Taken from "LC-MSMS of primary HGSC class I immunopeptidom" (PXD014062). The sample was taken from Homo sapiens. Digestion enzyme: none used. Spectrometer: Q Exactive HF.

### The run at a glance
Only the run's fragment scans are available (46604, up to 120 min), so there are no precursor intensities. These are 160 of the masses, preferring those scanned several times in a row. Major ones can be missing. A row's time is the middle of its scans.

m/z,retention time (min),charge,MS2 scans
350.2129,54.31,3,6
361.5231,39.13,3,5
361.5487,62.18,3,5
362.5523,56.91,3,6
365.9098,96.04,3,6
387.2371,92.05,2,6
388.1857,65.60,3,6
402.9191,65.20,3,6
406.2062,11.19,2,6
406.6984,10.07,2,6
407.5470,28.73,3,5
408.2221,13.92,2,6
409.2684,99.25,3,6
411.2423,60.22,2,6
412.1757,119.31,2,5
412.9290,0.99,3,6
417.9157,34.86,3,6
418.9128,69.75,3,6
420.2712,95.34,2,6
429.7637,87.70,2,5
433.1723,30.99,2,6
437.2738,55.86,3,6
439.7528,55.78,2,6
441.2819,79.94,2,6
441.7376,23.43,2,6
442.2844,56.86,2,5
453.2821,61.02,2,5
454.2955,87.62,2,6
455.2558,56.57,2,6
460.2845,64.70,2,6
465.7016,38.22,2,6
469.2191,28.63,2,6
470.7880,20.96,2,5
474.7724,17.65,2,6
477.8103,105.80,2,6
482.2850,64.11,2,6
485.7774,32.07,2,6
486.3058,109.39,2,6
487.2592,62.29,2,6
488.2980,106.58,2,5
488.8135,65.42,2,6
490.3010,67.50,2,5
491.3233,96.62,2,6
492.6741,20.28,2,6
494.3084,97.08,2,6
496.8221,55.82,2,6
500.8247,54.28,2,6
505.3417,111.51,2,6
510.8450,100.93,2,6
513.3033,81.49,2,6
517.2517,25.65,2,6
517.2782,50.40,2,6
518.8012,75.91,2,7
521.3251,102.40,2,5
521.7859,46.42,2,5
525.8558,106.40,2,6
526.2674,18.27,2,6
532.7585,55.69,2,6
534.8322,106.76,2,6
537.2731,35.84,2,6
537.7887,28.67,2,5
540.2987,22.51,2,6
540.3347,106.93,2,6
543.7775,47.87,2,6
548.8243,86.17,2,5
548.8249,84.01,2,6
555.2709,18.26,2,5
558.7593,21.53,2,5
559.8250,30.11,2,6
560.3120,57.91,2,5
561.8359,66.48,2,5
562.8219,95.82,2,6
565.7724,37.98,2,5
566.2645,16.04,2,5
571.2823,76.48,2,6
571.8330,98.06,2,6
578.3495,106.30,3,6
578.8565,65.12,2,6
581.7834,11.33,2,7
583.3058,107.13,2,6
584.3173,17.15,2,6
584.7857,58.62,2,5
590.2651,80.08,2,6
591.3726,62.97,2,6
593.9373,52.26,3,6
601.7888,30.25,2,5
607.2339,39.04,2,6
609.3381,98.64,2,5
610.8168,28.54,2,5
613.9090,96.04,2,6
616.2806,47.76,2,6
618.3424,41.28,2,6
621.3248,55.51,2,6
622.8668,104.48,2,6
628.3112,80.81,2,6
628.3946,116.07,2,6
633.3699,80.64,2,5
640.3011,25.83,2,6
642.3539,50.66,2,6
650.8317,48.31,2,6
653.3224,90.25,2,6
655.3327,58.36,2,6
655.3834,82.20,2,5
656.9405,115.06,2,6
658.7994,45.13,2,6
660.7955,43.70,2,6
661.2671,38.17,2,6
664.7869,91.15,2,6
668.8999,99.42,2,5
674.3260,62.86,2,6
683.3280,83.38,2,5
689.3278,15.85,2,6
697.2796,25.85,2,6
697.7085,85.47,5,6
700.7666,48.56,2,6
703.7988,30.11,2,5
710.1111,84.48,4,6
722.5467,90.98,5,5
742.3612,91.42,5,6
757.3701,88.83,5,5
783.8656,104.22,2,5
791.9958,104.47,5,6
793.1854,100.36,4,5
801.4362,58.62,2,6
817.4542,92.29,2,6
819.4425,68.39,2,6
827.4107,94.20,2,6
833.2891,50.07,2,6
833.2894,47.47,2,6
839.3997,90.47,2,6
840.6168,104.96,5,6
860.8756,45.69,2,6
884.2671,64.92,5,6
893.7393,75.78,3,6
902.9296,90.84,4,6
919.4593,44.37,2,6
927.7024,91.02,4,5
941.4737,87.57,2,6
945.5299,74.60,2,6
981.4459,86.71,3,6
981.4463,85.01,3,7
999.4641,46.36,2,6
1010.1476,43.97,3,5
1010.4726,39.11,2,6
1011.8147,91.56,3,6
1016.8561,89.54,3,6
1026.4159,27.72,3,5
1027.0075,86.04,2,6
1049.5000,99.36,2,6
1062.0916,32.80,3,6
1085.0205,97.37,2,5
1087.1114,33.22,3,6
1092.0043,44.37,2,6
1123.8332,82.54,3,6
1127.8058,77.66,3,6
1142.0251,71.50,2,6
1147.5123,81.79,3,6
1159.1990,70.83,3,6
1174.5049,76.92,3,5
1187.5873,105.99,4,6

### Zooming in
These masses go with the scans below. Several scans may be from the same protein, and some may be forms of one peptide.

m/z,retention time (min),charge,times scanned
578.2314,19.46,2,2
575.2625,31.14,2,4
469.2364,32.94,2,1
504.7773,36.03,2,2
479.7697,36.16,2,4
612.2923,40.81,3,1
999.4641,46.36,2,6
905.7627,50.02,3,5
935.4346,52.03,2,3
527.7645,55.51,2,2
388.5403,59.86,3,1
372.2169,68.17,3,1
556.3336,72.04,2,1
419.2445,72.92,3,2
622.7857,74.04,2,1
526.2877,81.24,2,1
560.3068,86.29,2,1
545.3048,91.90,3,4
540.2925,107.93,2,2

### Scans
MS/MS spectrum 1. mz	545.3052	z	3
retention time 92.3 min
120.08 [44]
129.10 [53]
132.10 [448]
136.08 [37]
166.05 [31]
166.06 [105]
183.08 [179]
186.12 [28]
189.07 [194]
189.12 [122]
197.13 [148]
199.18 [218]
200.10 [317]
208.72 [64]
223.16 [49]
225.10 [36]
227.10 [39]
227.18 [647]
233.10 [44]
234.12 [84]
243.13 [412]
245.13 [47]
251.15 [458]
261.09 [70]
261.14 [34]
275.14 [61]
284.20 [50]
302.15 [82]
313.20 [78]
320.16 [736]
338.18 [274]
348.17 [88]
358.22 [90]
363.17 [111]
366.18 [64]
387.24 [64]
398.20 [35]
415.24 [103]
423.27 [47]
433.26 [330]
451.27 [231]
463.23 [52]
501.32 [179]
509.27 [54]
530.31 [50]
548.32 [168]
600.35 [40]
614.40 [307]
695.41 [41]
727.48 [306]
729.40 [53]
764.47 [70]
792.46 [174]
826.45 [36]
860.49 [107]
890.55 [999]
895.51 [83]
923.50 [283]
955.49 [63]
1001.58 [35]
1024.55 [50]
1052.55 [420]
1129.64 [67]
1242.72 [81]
Suggested sequence: unassigned

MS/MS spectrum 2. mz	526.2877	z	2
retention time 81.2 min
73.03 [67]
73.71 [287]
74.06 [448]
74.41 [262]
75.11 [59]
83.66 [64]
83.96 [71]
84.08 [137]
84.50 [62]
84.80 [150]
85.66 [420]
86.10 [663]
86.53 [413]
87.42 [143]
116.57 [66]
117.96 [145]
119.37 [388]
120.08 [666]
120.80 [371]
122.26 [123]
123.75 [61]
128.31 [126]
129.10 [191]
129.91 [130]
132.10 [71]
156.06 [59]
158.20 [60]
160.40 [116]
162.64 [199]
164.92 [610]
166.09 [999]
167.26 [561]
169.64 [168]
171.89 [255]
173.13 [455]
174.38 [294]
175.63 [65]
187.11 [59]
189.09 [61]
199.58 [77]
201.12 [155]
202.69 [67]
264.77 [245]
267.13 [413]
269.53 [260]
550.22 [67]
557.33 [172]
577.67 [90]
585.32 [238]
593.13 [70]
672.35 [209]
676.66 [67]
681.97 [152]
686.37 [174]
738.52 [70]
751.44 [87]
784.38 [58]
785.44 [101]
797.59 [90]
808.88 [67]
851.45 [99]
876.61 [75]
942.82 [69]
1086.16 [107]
Suggested sequence: TVKVEDLTF [99%]
Annotation:
  74.06 a1
  84.08 imm. K-NH3
  86.10 imm. L/I
  120.08 imm. F
  166.09 y1
  173.13 a2
  201.12 b2
  267.13 y2
  557.33 b5
  672.35 b6
  785.44 b7
  851.45 y7

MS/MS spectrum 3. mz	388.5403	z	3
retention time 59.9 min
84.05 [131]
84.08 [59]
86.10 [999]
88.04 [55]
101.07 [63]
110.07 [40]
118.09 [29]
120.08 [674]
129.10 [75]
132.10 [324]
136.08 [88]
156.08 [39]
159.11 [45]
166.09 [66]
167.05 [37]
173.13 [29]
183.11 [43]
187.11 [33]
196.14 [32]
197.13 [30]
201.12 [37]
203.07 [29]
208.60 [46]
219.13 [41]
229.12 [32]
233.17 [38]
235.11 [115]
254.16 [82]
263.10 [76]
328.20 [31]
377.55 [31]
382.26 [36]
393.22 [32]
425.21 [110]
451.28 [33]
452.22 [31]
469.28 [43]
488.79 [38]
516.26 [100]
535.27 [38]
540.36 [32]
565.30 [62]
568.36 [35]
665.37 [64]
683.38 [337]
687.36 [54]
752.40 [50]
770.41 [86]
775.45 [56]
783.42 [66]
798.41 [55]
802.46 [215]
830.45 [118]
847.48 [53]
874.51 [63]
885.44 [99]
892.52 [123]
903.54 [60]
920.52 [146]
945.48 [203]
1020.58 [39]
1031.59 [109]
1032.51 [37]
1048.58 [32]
Suggested sequence: RPKSVDFDSL [99%]
Annotation:
  84.08 imm. K-NH3
  86.10 imm. L/I
  88.04 imm. D
  120.08 imm. F
  132.10 y1
  159.11 int(SV-CO)
  187.11 int(SV)
  201.12 y2-H2O
  203.07 int(DS)
  219.13 y2
  235.11 int(DF-CO)
  254.16 b2
  263.10 int(DF)
  382.26 b3
  451.28 b4-H2O
  469.28 b4
  540.36 a5
  568.36 b5
  665.37 b6-H2O
  683.38 b6
  802.46 a7
  830.45 b7
  945.48 b8
  1032.51 b9

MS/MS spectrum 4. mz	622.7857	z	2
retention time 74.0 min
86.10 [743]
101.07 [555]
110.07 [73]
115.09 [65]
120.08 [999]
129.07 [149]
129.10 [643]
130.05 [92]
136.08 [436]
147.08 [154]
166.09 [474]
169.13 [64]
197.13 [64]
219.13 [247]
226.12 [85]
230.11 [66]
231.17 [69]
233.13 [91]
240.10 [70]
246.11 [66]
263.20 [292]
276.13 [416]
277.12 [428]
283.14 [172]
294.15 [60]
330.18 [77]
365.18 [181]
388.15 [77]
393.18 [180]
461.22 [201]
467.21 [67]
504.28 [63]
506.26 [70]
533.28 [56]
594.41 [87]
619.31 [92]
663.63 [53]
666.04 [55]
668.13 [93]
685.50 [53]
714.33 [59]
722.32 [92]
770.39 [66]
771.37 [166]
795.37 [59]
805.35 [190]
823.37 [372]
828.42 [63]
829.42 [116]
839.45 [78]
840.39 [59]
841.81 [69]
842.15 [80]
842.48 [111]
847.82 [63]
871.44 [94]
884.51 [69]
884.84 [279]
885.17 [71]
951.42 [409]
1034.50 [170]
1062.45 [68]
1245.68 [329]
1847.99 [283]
Suggested sequence: KLFDDCTQQF [99%]
Annotation:
  86.10 imm. L/I
  101.07 imm. Q
  120.08 imm. F
  166.09 y1
  276.13 y2-H2O
  277.12 y2-NH3
  294.15 y2
  467.21 b8-H2O^2
  504.28 b4
  619.31 b5
  722.32 b6
  795.37 a7
  805.35 b7-H2O
  823.37 b7
  951.42 b8
  1062.45 b9-NH3

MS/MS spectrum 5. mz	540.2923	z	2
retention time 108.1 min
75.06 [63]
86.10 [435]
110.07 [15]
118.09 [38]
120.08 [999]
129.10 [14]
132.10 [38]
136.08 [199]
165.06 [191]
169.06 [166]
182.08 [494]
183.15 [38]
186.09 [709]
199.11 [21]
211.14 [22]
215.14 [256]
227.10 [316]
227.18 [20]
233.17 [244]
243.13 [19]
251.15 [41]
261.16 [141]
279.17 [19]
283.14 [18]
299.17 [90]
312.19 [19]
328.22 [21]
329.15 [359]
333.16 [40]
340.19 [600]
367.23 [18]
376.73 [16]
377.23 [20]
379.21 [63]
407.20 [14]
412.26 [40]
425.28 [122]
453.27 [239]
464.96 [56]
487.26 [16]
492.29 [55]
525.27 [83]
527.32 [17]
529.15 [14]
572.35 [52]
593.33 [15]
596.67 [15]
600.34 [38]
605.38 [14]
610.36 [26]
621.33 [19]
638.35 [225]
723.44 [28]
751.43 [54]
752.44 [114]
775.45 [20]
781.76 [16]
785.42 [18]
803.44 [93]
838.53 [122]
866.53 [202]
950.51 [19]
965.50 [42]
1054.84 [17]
Suggested sequence: GQIPEIIFY [90%]; or GQIPELIFY [10%]
These differ only by I and L, which have the same mass.
Annotation under the best match:
  86.10 imm. L/I
  120.08 imm. F
  136.08 imm. Y
  169.06 b2-NH3
  182.08 y1
  183.15 int(IP-CO)
  186.09 b2
  199.11 int(PE-CO)
  211.14 int(IP)
  215.14 int(EI-CO)
  227.10 int(PE)
  227.18 int(II)
  233.17 int(IF-CO)
  243.13 int(EI)
  261.16 int(IF)
  299.17 b3
  329.15 y2
  340.19 int(IPE)
  453.27 int(IPEI)
  525.27 b5
  600.34 int(PEIIF)
  610.36 a6
  621.33 b6-NH3
  638.35 b6
  723.44 a7
  751.43 b7

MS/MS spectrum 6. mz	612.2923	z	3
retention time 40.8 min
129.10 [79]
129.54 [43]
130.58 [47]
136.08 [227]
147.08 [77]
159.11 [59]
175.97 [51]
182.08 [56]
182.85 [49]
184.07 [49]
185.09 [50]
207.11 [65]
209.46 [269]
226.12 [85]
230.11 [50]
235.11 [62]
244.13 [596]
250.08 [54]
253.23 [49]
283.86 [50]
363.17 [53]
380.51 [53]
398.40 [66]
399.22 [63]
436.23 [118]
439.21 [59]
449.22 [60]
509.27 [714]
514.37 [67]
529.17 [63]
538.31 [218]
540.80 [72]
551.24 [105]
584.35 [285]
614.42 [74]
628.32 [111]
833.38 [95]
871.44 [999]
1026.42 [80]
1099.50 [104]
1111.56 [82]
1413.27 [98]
Suggested sequence: YAQTSPQGMPQHPPAPQ [90%]
Annotation:
  136.08 imm. Y
  147.08 y1
  185.09 int(SP)
  207.11 a2
  226.12 y2-H2O
  230.11 int(QT)
  235.11 b2
  244.13 y2
  436.23 y8^2
  509.27 y5
  551.24 b5
  628.32 int(PQHPPA)
  833.38 b8
  871.44 y8

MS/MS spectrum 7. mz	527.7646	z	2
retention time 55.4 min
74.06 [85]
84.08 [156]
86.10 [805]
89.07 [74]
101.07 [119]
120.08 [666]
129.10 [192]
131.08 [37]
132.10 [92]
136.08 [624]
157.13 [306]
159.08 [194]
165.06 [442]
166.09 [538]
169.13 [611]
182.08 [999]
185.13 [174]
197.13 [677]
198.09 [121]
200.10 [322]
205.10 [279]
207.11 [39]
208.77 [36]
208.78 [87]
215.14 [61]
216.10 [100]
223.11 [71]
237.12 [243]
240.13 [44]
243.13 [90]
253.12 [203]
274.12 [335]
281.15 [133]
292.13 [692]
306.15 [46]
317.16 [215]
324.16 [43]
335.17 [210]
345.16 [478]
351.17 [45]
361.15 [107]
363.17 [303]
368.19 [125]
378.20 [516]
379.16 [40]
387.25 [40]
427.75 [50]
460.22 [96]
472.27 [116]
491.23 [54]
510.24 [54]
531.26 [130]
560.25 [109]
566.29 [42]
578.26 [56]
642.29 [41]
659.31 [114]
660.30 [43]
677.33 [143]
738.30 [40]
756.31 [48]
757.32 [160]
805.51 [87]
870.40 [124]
Suggested sequence: AQYQSVPVY [99%]
Annotation:
  101.07 imm. Q
  136.08 imm. Y
  182.08 y1
  200.10 b2
  281.15 y2
  335.17 a3
  345.16 b3-H2O
  361.15 int(YQS-H2O)
  363.17 b3
  378.20 y3
  379.16 int(YQS)
  491.23 b4
  560.25 b5-H2O
  578.26 b5
  659.31 b6-H2O
  660.30 b6-NH3
  677.33 b6

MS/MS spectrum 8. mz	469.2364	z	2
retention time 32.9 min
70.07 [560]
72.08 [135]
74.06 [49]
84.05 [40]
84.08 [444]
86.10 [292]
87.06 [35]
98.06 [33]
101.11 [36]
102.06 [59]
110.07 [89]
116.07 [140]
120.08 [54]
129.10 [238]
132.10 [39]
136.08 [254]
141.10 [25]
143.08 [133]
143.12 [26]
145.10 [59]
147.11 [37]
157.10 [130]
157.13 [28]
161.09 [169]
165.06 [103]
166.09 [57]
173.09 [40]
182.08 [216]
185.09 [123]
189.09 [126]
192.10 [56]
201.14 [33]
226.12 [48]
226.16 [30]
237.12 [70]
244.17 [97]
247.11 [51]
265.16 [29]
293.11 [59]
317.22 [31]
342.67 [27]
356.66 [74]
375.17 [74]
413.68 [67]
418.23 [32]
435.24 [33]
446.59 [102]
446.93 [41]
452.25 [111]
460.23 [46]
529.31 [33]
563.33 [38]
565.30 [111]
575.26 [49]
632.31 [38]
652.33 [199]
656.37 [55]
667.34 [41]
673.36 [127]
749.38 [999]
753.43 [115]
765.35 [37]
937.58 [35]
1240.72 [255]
Suggested sequence: STPSFSSPK [99%]
Annotation:
  70.07 imm. P
  74.06 imm. T
  84.08 imm. K-NH3
  101.11 imm. K
  120.08 imm. F
  129.10 y1-H2O
  147.11 y1
  161.09 a2
  189.09 b2
  226.16 y2-H2O
  244.17 y2
  418.23 y4
  460.23 p-H2O^2
  565.30 y5
  652.33 y6
  749.38 y7

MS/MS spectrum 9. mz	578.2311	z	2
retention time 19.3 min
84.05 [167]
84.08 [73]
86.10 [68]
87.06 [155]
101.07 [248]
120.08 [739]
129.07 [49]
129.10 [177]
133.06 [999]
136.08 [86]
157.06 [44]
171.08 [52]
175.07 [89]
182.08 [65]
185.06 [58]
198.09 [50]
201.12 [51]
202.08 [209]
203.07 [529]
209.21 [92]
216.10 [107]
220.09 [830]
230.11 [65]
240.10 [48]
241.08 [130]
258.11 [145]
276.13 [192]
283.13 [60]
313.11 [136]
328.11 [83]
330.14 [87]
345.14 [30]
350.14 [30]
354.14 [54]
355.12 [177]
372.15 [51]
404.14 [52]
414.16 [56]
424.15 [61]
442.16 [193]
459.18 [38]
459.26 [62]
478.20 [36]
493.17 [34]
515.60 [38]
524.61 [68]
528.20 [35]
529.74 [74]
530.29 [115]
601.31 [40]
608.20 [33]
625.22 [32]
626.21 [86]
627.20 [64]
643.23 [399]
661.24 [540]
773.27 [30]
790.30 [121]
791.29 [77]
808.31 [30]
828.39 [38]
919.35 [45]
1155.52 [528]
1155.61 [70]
Suggested sequence: QENSSDFQSN [99%]
Annotation:
  84.05 imm. E-H2O
  87.06 imm. N
  101.07 a1
  120.08 imm. F
  133.06 y1
  157.06 int(SS-H2O)
  175.07 int(SS)
  198.09 int(QS-H2O)
  202.08 y2-H2O
  203.07 y2-NH3
  216.10 int(QS)
  220.09 y2
  230.11 a2
  240.10 b2-H2O
  241.08 b2-NH3
  258.11 b2
  276.13 int(FQ)
  330.14 y3-H2O
  350.14 int(SDF)
  354.14 b3-H2O
  355.12 b3-NH3
  372.15 b3
  404.14 int(NSSD)
  442.16 b4-NH3
  459.18 b4
  478.20 y4-NH3
  528.20 b5-H2O
  643.23 b6-H2O
  661.24 b6
  790.30 b7-H2O
  791.29 b7-NH3
  808.31 b7
  919.35 b8-NH3

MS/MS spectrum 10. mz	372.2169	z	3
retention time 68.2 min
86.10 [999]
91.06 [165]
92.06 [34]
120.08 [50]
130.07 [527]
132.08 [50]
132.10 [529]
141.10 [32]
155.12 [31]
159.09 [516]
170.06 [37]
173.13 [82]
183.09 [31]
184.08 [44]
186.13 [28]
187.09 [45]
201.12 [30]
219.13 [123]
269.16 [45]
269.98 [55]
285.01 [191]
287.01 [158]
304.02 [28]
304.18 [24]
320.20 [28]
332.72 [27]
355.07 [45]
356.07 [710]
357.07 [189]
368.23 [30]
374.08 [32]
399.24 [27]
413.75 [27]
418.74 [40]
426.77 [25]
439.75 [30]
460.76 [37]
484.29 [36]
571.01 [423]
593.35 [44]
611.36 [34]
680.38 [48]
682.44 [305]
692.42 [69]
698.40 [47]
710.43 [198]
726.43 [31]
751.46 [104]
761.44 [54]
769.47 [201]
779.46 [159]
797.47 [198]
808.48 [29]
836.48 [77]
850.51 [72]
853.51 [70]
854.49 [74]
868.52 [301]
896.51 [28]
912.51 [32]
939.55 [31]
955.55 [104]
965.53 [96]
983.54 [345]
Suggested sequence: APRKGTVWSL [90%]
Annotation:
  86.10 imm. L/I
  132.10 y1
  141.10 a2
  159.09 imm. W
  201.12 y2-H2O
  219.13 y2
  439.75 b8-H2O^2
  593.35 b6-H2O
  611.36 b6
  682.44 a7
  692.42 b7-H2O
  710.43 b7
  868.52 a8
  896.51 b8
  955.55 a9
  965.53 b9-H2O
  983.54 b9

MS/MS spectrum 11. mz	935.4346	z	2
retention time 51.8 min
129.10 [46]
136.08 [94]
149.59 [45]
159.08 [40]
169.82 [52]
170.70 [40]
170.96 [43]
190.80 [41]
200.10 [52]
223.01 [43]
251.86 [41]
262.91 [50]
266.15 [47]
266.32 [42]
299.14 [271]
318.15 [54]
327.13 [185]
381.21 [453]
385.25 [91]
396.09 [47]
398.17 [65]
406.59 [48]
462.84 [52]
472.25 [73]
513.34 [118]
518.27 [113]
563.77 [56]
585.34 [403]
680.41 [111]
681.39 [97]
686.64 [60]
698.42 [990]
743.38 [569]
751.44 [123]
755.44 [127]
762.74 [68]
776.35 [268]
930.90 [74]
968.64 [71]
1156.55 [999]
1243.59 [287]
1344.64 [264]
Suggested sequence: YYAQTSPQGMPQHPPAP [99%]
Annotation:
  136.08 imm. Y
  200.10 int(AQ)
  266.15 y3-H2O
  299.14 a2
  327.13 b2
  381.21 y4
  398.17 b3
  518.27 y5
  743.38 y7
  1156.55 y11
  1243.59 y12
  1344.64 y13

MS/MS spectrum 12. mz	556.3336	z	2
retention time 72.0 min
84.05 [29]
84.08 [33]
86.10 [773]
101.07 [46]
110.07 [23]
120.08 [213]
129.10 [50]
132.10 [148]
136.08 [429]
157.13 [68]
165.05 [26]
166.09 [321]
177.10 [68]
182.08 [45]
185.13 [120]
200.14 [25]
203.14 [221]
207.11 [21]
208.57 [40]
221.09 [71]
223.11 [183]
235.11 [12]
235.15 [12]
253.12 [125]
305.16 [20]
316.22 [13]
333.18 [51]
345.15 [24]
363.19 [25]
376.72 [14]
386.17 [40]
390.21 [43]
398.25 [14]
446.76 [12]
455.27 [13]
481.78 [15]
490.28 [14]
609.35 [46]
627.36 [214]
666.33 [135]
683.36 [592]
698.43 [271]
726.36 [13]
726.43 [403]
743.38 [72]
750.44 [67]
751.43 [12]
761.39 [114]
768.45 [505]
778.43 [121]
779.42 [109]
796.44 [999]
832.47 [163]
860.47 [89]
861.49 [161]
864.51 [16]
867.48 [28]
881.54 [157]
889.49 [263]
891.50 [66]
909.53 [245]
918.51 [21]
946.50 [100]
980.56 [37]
Suggested sequence: QVRNQGIIAL [85%]
Annotation:
  84.05 imm. Q-NH3
  86.10 imm. L/I
  101.07 a1
  132.10 y1
  185.13 y2-H2O
  200.14 a2
  203.14 y2
  305.16 b5-NH3^2
  316.22 y3
  333.18 b6-H2O^2
  390.21 b7-NH3^2
  455.27 b8^2
  481.78 b9-H2O^2
  666.33 b6-NH3
  683.36 b6
  768.45 a7
  778.43 b7-H2O
  779.42 b7-NH3
  796.44 b7
  881.54 a8
  909.53 b8
  980.56 b9
Probably mixed in: RQITQVYGF/2 at m/z 556.30, with y1 166.09, y2 223.11, y3 386.17, b3 398.25, b5 627.36, b6 726.43, b7 889.49

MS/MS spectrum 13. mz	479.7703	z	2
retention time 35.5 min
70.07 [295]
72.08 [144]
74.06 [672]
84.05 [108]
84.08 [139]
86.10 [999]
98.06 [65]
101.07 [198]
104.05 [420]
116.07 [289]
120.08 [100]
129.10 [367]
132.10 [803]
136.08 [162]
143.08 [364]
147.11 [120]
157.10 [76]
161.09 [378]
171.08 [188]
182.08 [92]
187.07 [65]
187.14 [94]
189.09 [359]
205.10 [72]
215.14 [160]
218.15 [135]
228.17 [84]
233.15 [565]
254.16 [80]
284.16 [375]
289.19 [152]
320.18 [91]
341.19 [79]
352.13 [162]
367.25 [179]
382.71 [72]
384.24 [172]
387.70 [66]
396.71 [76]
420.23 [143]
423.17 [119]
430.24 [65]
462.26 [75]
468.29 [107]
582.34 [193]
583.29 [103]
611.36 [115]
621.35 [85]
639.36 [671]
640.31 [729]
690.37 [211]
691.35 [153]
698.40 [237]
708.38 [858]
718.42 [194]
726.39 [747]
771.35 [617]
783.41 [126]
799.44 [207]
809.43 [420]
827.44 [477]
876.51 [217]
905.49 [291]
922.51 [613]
Suggested sequence: RPITNGSTL [99%]
Annotation:
  70.07 imm. P
  74.06 imm. T
  86.10 imm. L/I
  132.10 y1
  215.14 y2-H2O
  233.15 y2
  254.16 b2
  320.18 y3
  367.25 b3
  468.29 b4
  582.34 b5
  611.36 a6
  621.35 b6-H2O
  639.36 b6
  698.40 a7
  708.38 b7-H2O
  726.39 b7
  799.44 a8
  809.43 b8-H2O
  827.44 b8
Probably mixed in: STMGYMAAK/2 at m/z 480.22, with y1 147.11, b2 189.09, y2 218.15, y3 289.19, y4 420.23, y5 583.29, y6 640.31, y7 771.35

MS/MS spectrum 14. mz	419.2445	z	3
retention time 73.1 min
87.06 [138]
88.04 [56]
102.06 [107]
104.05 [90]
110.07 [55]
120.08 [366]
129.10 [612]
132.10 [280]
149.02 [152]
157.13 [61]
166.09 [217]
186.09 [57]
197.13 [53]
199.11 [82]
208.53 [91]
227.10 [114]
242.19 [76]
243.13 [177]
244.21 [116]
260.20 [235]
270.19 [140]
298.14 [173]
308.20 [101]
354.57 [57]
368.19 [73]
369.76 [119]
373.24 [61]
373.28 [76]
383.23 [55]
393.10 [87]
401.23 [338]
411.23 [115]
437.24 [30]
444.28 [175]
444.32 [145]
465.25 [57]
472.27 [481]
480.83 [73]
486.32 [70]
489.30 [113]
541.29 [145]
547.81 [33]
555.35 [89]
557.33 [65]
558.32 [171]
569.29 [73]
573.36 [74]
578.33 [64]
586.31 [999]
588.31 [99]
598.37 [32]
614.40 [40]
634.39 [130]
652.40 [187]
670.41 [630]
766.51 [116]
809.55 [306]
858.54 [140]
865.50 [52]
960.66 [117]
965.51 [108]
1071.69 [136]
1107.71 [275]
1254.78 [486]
Suggested sequence: RLMANPEALKI [99%]
Annotation:
  87.06 imm. N
  102.06 imm. E
  104.05 imm. M
  132.10 y1
  242.19 y2-H2O
  260.20 y2
  270.19 b2
  298.14 int(PEA)
  373.24 a3
  373.28 y3
  401.23 b3
  411.23 int(PEAL)
  444.28 a4
  444.32 y4
  472.27 b4
  555.35 y5-H2O
  558.32 a5
  569.29 b5-NH3
  573.36 y5
  586.31 b5
  652.40 y6-H2O
  670.41 y6

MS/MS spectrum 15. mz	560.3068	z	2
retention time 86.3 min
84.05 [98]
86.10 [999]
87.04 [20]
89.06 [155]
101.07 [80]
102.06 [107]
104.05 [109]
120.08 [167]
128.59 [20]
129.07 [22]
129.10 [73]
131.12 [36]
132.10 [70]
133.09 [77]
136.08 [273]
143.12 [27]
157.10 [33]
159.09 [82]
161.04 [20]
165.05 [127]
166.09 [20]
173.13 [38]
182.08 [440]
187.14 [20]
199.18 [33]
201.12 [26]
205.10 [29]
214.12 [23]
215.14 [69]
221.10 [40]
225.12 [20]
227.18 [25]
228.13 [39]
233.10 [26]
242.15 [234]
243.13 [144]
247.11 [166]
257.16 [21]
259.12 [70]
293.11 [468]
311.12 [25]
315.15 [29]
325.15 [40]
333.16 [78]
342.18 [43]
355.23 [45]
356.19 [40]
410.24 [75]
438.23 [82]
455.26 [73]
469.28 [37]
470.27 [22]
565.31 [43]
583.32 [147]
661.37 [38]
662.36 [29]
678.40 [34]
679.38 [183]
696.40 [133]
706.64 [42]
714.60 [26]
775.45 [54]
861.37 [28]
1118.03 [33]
Suggested sequence: QVNIQIIEY [99%]
Annotation:
  84.05 imm. E-H2O
  86.10 imm. L/I
  101.07 a1
  102.06 imm. E
  136.08 imm. Y
  182.08 y1
  199.18 int(II-CO)
  214.12 int(VN)
  215.14 int(IE-CO)
  225.12 int(IE-H2O)
  227.18 int(II)
  228.13 b2
  242.15 int(IQ)
  243.13 int(IE)
  293.11 y2-H2O
  311.12 y2
  325.15 b3-NH3
  342.18 b3
  355.23 int(IQI)
  356.19 int(NIQ)
  438.23 b4-NH3
  455.26 b4
  469.28 int(NIQI)
  565.31 b5-H2O
  583.32 b5
  678.40 b6-H2O
  679.38 b6-NH3
  696.40 b6

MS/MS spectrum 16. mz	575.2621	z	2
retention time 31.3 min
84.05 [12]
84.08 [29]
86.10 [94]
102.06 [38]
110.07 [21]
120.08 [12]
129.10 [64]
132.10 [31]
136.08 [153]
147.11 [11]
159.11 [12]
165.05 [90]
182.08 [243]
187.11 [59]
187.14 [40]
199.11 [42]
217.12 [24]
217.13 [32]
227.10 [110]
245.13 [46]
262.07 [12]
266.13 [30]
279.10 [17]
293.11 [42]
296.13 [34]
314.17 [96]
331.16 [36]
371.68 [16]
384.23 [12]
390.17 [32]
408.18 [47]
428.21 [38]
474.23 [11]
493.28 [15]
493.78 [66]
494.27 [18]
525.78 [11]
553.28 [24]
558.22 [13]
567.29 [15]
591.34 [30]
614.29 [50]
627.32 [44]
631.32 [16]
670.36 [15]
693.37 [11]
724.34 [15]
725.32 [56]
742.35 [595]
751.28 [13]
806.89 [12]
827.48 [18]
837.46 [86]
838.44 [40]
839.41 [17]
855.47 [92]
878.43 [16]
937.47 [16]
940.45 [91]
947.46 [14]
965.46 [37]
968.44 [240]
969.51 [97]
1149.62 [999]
Suggested sequence: RINENDPEY [99%]
Annotation:
  84.05 imm. E-H2O
  86.10 imm. L/I
  102.06 imm. E
  136.08 imm. Y
  182.08 y1
  293.11 y2-H2O
  371.68 b6^2
  384.23 b3
  390.17 y3-H2O
  408.18 y3
  627.32 b5
  724.34 b6-H2O
  725.32 b6-NH3
  742.35 b6
  839.41 b7
  940.45 a8
  968.44 b8

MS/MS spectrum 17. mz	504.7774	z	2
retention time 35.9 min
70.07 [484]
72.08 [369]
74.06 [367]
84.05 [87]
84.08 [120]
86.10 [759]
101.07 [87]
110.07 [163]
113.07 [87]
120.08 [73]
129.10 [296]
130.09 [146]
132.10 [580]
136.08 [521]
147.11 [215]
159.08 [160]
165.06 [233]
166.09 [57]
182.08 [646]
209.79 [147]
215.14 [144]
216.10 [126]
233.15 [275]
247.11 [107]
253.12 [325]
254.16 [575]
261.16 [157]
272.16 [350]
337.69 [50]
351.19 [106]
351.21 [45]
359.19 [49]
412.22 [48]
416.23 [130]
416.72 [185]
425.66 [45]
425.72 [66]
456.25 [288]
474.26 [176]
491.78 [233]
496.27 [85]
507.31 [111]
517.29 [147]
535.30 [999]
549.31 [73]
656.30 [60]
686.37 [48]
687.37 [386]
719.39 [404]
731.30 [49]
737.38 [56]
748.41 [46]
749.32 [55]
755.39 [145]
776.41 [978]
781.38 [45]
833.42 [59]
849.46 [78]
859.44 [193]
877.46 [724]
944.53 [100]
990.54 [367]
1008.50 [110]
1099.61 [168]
Suggested sequence: RPPPSPSGTL [90%]; or RPPPSPSGTI [10%]
These differ only by I and L, which have the same mass.
Annotation under the best match:
  70.07 imm. P
  74.06 imm. T
  86.10 imm. L/I
  132.10 y1
  159.08 int(GT)
  215.14 y2-H2O
  233.15 y2
  254.16 b2
  272.16 y3-H2O
  351.19 b7-H2O^2
  351.21 b3
  359.19 y4-H2O
  456.25 y5-H2O
  474.26 y5
  507.31 a5
  517.29 b5-H2O
  535.30 b5
  719.39 b7
  748.41 a8
  755.39 y8
  776.41 b8
  849.46 a9
  859.44 b9-H2O
  877.46 b9

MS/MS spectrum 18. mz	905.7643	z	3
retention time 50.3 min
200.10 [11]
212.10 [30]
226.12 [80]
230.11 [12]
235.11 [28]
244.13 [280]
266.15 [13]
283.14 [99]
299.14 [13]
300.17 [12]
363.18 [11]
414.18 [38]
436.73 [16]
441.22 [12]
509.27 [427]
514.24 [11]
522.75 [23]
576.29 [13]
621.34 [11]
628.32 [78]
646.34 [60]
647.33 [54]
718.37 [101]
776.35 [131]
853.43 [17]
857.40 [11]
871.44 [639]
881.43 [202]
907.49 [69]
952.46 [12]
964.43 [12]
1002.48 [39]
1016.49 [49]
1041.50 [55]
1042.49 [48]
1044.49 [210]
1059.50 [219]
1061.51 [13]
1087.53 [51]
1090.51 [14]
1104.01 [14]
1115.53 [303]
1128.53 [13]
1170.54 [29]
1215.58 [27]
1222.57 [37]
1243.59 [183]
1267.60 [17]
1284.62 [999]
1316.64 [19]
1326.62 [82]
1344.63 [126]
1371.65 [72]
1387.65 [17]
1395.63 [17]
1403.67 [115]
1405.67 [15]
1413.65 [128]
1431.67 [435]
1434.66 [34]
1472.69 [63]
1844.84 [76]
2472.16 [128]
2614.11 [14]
Compared with scan 6, this peptide measures about 880.42 Da heavier. Shared peaks include scan 6's y2, y5 and y8. Moved by the same mass: scan 6's b2 to 1115.53 (b9 here), b5 to 1431.67 (b12 here).
Suggested sequence: YRQQAAYYAQTSPQGMPQHPPAPQ [99%]
Annotation:
  200.10 int(QA)
  212.10 int(QT-H2O)
  226.12 y2-H2O
  230.11 int(QT)
  235.11 int(AY)
  244.13 y2
  266.15 int(PPA)
  283.14 int(PQG)
  363.18 int(PQH)
  414.18 int(PQGM)
  441.22 b7^2
  509.27 y5
  514.24 b8-NH3^2
  522.75 b8^2
  576.29 b4
  628.32 int(PQHPPA)
  646.34 y6
  647.33 b5
  718.37 b6
  853.43 a7
  857.40 b15^2
  871.44 y8
  881.43 b7
  1002.48 y9
  1016.49 a8
  1042.49 y10-NH3
  1044.49 b8
  1059.50 y10
  1061.51 y20-H2O^2
  1104.01 b19^2
  1115.53 b9
  1170.54 y11-NH3
  1243.59 b10
  1267.60 y12-NH3
  1284.62 y12
  1316.64 a11
  1326.62 b11-H2O
  1344.63 b11
  1371.65 y13
  1403.67 a12
  1413.65 b12-H2O
  1431.67 b12
  1472.69 y14
  1844.84 b16
  2472.16 b22

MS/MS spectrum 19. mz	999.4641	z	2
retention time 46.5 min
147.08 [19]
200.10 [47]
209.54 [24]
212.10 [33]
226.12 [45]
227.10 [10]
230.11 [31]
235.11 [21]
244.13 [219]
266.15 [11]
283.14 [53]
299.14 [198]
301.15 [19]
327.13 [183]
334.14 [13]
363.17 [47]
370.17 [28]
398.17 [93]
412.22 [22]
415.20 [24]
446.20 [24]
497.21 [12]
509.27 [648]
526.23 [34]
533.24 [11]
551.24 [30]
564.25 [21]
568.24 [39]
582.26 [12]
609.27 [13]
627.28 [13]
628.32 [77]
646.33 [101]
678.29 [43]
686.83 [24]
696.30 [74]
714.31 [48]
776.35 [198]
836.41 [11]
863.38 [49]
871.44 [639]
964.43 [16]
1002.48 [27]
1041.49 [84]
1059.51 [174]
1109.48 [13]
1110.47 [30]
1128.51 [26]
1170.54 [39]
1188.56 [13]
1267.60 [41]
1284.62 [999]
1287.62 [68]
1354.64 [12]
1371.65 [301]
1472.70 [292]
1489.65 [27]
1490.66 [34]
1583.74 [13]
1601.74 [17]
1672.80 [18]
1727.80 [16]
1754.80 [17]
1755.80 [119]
Relative to scan 11, this peptide measures about 128.06 Da heavier. The peaks in common include that scan's b2 and b3. Shifted by that mass: scan 11's y4 to 509.27 (y5 here), y5 to 646.33 (y6 here), y7 to 871.44 (y8 here), y11 to 1284.62 (y12 here), y12 to 1371.65 (y13 here).
Suggested sequence: YYAQTSPQGMPQHPPAPQ [99%]
Annotation:
  147.08 y1
  200.10 int(AQ)
  212.10 int(QT-H2O)
  226.12 y2-H2O
  227.10 y2-NH3
  230.11 int(QT)
  235.11 int(YA)
  244.13 y2
  266.15 int(PPA)
  283.14 int(PQG)
  299.14 a2
  301.15 int(AQT)
  327.13 b2
  363.17 int(YAQ)
  370.17 a3
  398.17 b3
  412.22 y4
  509.27 y5
  526.23 b4
  609.27 b5-H2O
  627.28 b5
  628.32 int(PQHPPA)
  646.33 y6
  696.30 b6-H2O
  714.31 b6
  836.41 y16^2
  871.44 y8
  1002.48 y9
  1059.51 y10
  1109.48 b10-H2O
  1110.47 b10-NH3
  1170.54 y11-NH3
  1267.60 y12-NH3
  1284.62 y12
  1371.65 y13
  1472.70 y14
  1489.65 b13
  1490.66 b13 iso1
  1583.74 y15-NH3
  1754.80 b16

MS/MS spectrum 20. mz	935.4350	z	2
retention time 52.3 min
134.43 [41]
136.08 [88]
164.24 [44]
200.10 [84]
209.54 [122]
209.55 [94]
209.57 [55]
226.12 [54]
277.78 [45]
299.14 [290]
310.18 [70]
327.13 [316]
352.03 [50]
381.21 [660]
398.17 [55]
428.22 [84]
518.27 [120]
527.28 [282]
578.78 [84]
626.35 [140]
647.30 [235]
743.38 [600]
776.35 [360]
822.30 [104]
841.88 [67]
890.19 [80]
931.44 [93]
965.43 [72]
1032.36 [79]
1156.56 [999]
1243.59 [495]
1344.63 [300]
Same precursor as scan 11. The peaks in common include that scan's b2, b3, y4, y5, y7, y11, y12 and y13.
Suggested sequence: YYAQTSPQGMPQHPPAP [99%]
Annotation:
  136.08 imm. Y
  200.10 int(AQ)
  226.12 int(PQ)
  299.14 a2
  327.13 b2
  381.21 y4
  398.17 b3
  518.27 y5
  578.78 y11^2
  743.38 y7
  931.44 y9
  1156.56 y11
  1243.59 y12
  1344.63 y13

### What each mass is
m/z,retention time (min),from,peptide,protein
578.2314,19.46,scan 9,QENSSDFQSN,HNRNPH1
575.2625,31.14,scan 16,RINENDPEY,ADD3
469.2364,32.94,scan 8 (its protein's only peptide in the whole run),STPSFSSPK,MORC3 (rests on one peptide)
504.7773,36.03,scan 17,RPPPSPSGTL,EFR3A (or a close relative)
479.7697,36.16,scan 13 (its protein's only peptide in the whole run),RPITNGSTL,BRWD1 (rests on one peptide)
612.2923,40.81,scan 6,YAQTSPQGMPQHPPAPQ,FUBP1
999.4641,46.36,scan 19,YYAQTSPQGMPQHPPAPQ,FUBP1
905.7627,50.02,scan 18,YRQQAAYYAQTSPQGMPQHPPAPQ,FUBP1
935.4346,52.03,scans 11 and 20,YYAQTSPQGMPQHPPAP,FUBP1
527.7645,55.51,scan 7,AQYQSVPVY,EFR3A
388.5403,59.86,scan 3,RPKSVDFDSL,CD2AP
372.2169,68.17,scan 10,APRKGTVWSL,GTF3C2
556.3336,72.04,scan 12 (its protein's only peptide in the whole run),QVRNQGIIAL,NSMCE4A (rests on one peptide)
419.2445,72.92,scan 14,RLMANPEALKI,GBP1
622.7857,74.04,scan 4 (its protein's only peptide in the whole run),KLFDDCTQQF,PPP2R5C (rests on one peptide)
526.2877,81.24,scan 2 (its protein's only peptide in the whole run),TVKVEDLTF,PRMT1 (rests on one peptide)
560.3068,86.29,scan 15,QVNIQIIEY,BTBD1
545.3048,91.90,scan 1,no label,-
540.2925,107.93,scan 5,GQIPEIIFY,BTBD1 (or a close relative)

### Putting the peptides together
- Scans 5 and 15: 2 peptides of BTB/POZ domain-containing protein 1 (BTBD1, Q9H0C5). These scans cover residues 377-385 and 473-481 of its 482 residues. 1 of the peptides could also come from a close relative.
- Scans 6, 11, 18, 19 and 20: 4 peptides of Far upstream element-binding protein 1 (FUBP1, Q96AE4). These scans cover residues 619-642 of its 644 residues.
- Scans 7 and 17: 2 peptides of Protein EFR3 homolog A (EFR3A, Q14156). These scans cover residues 787-796 and 803-811 of its 821 residues. 1 of the peptides could also come from a close relative.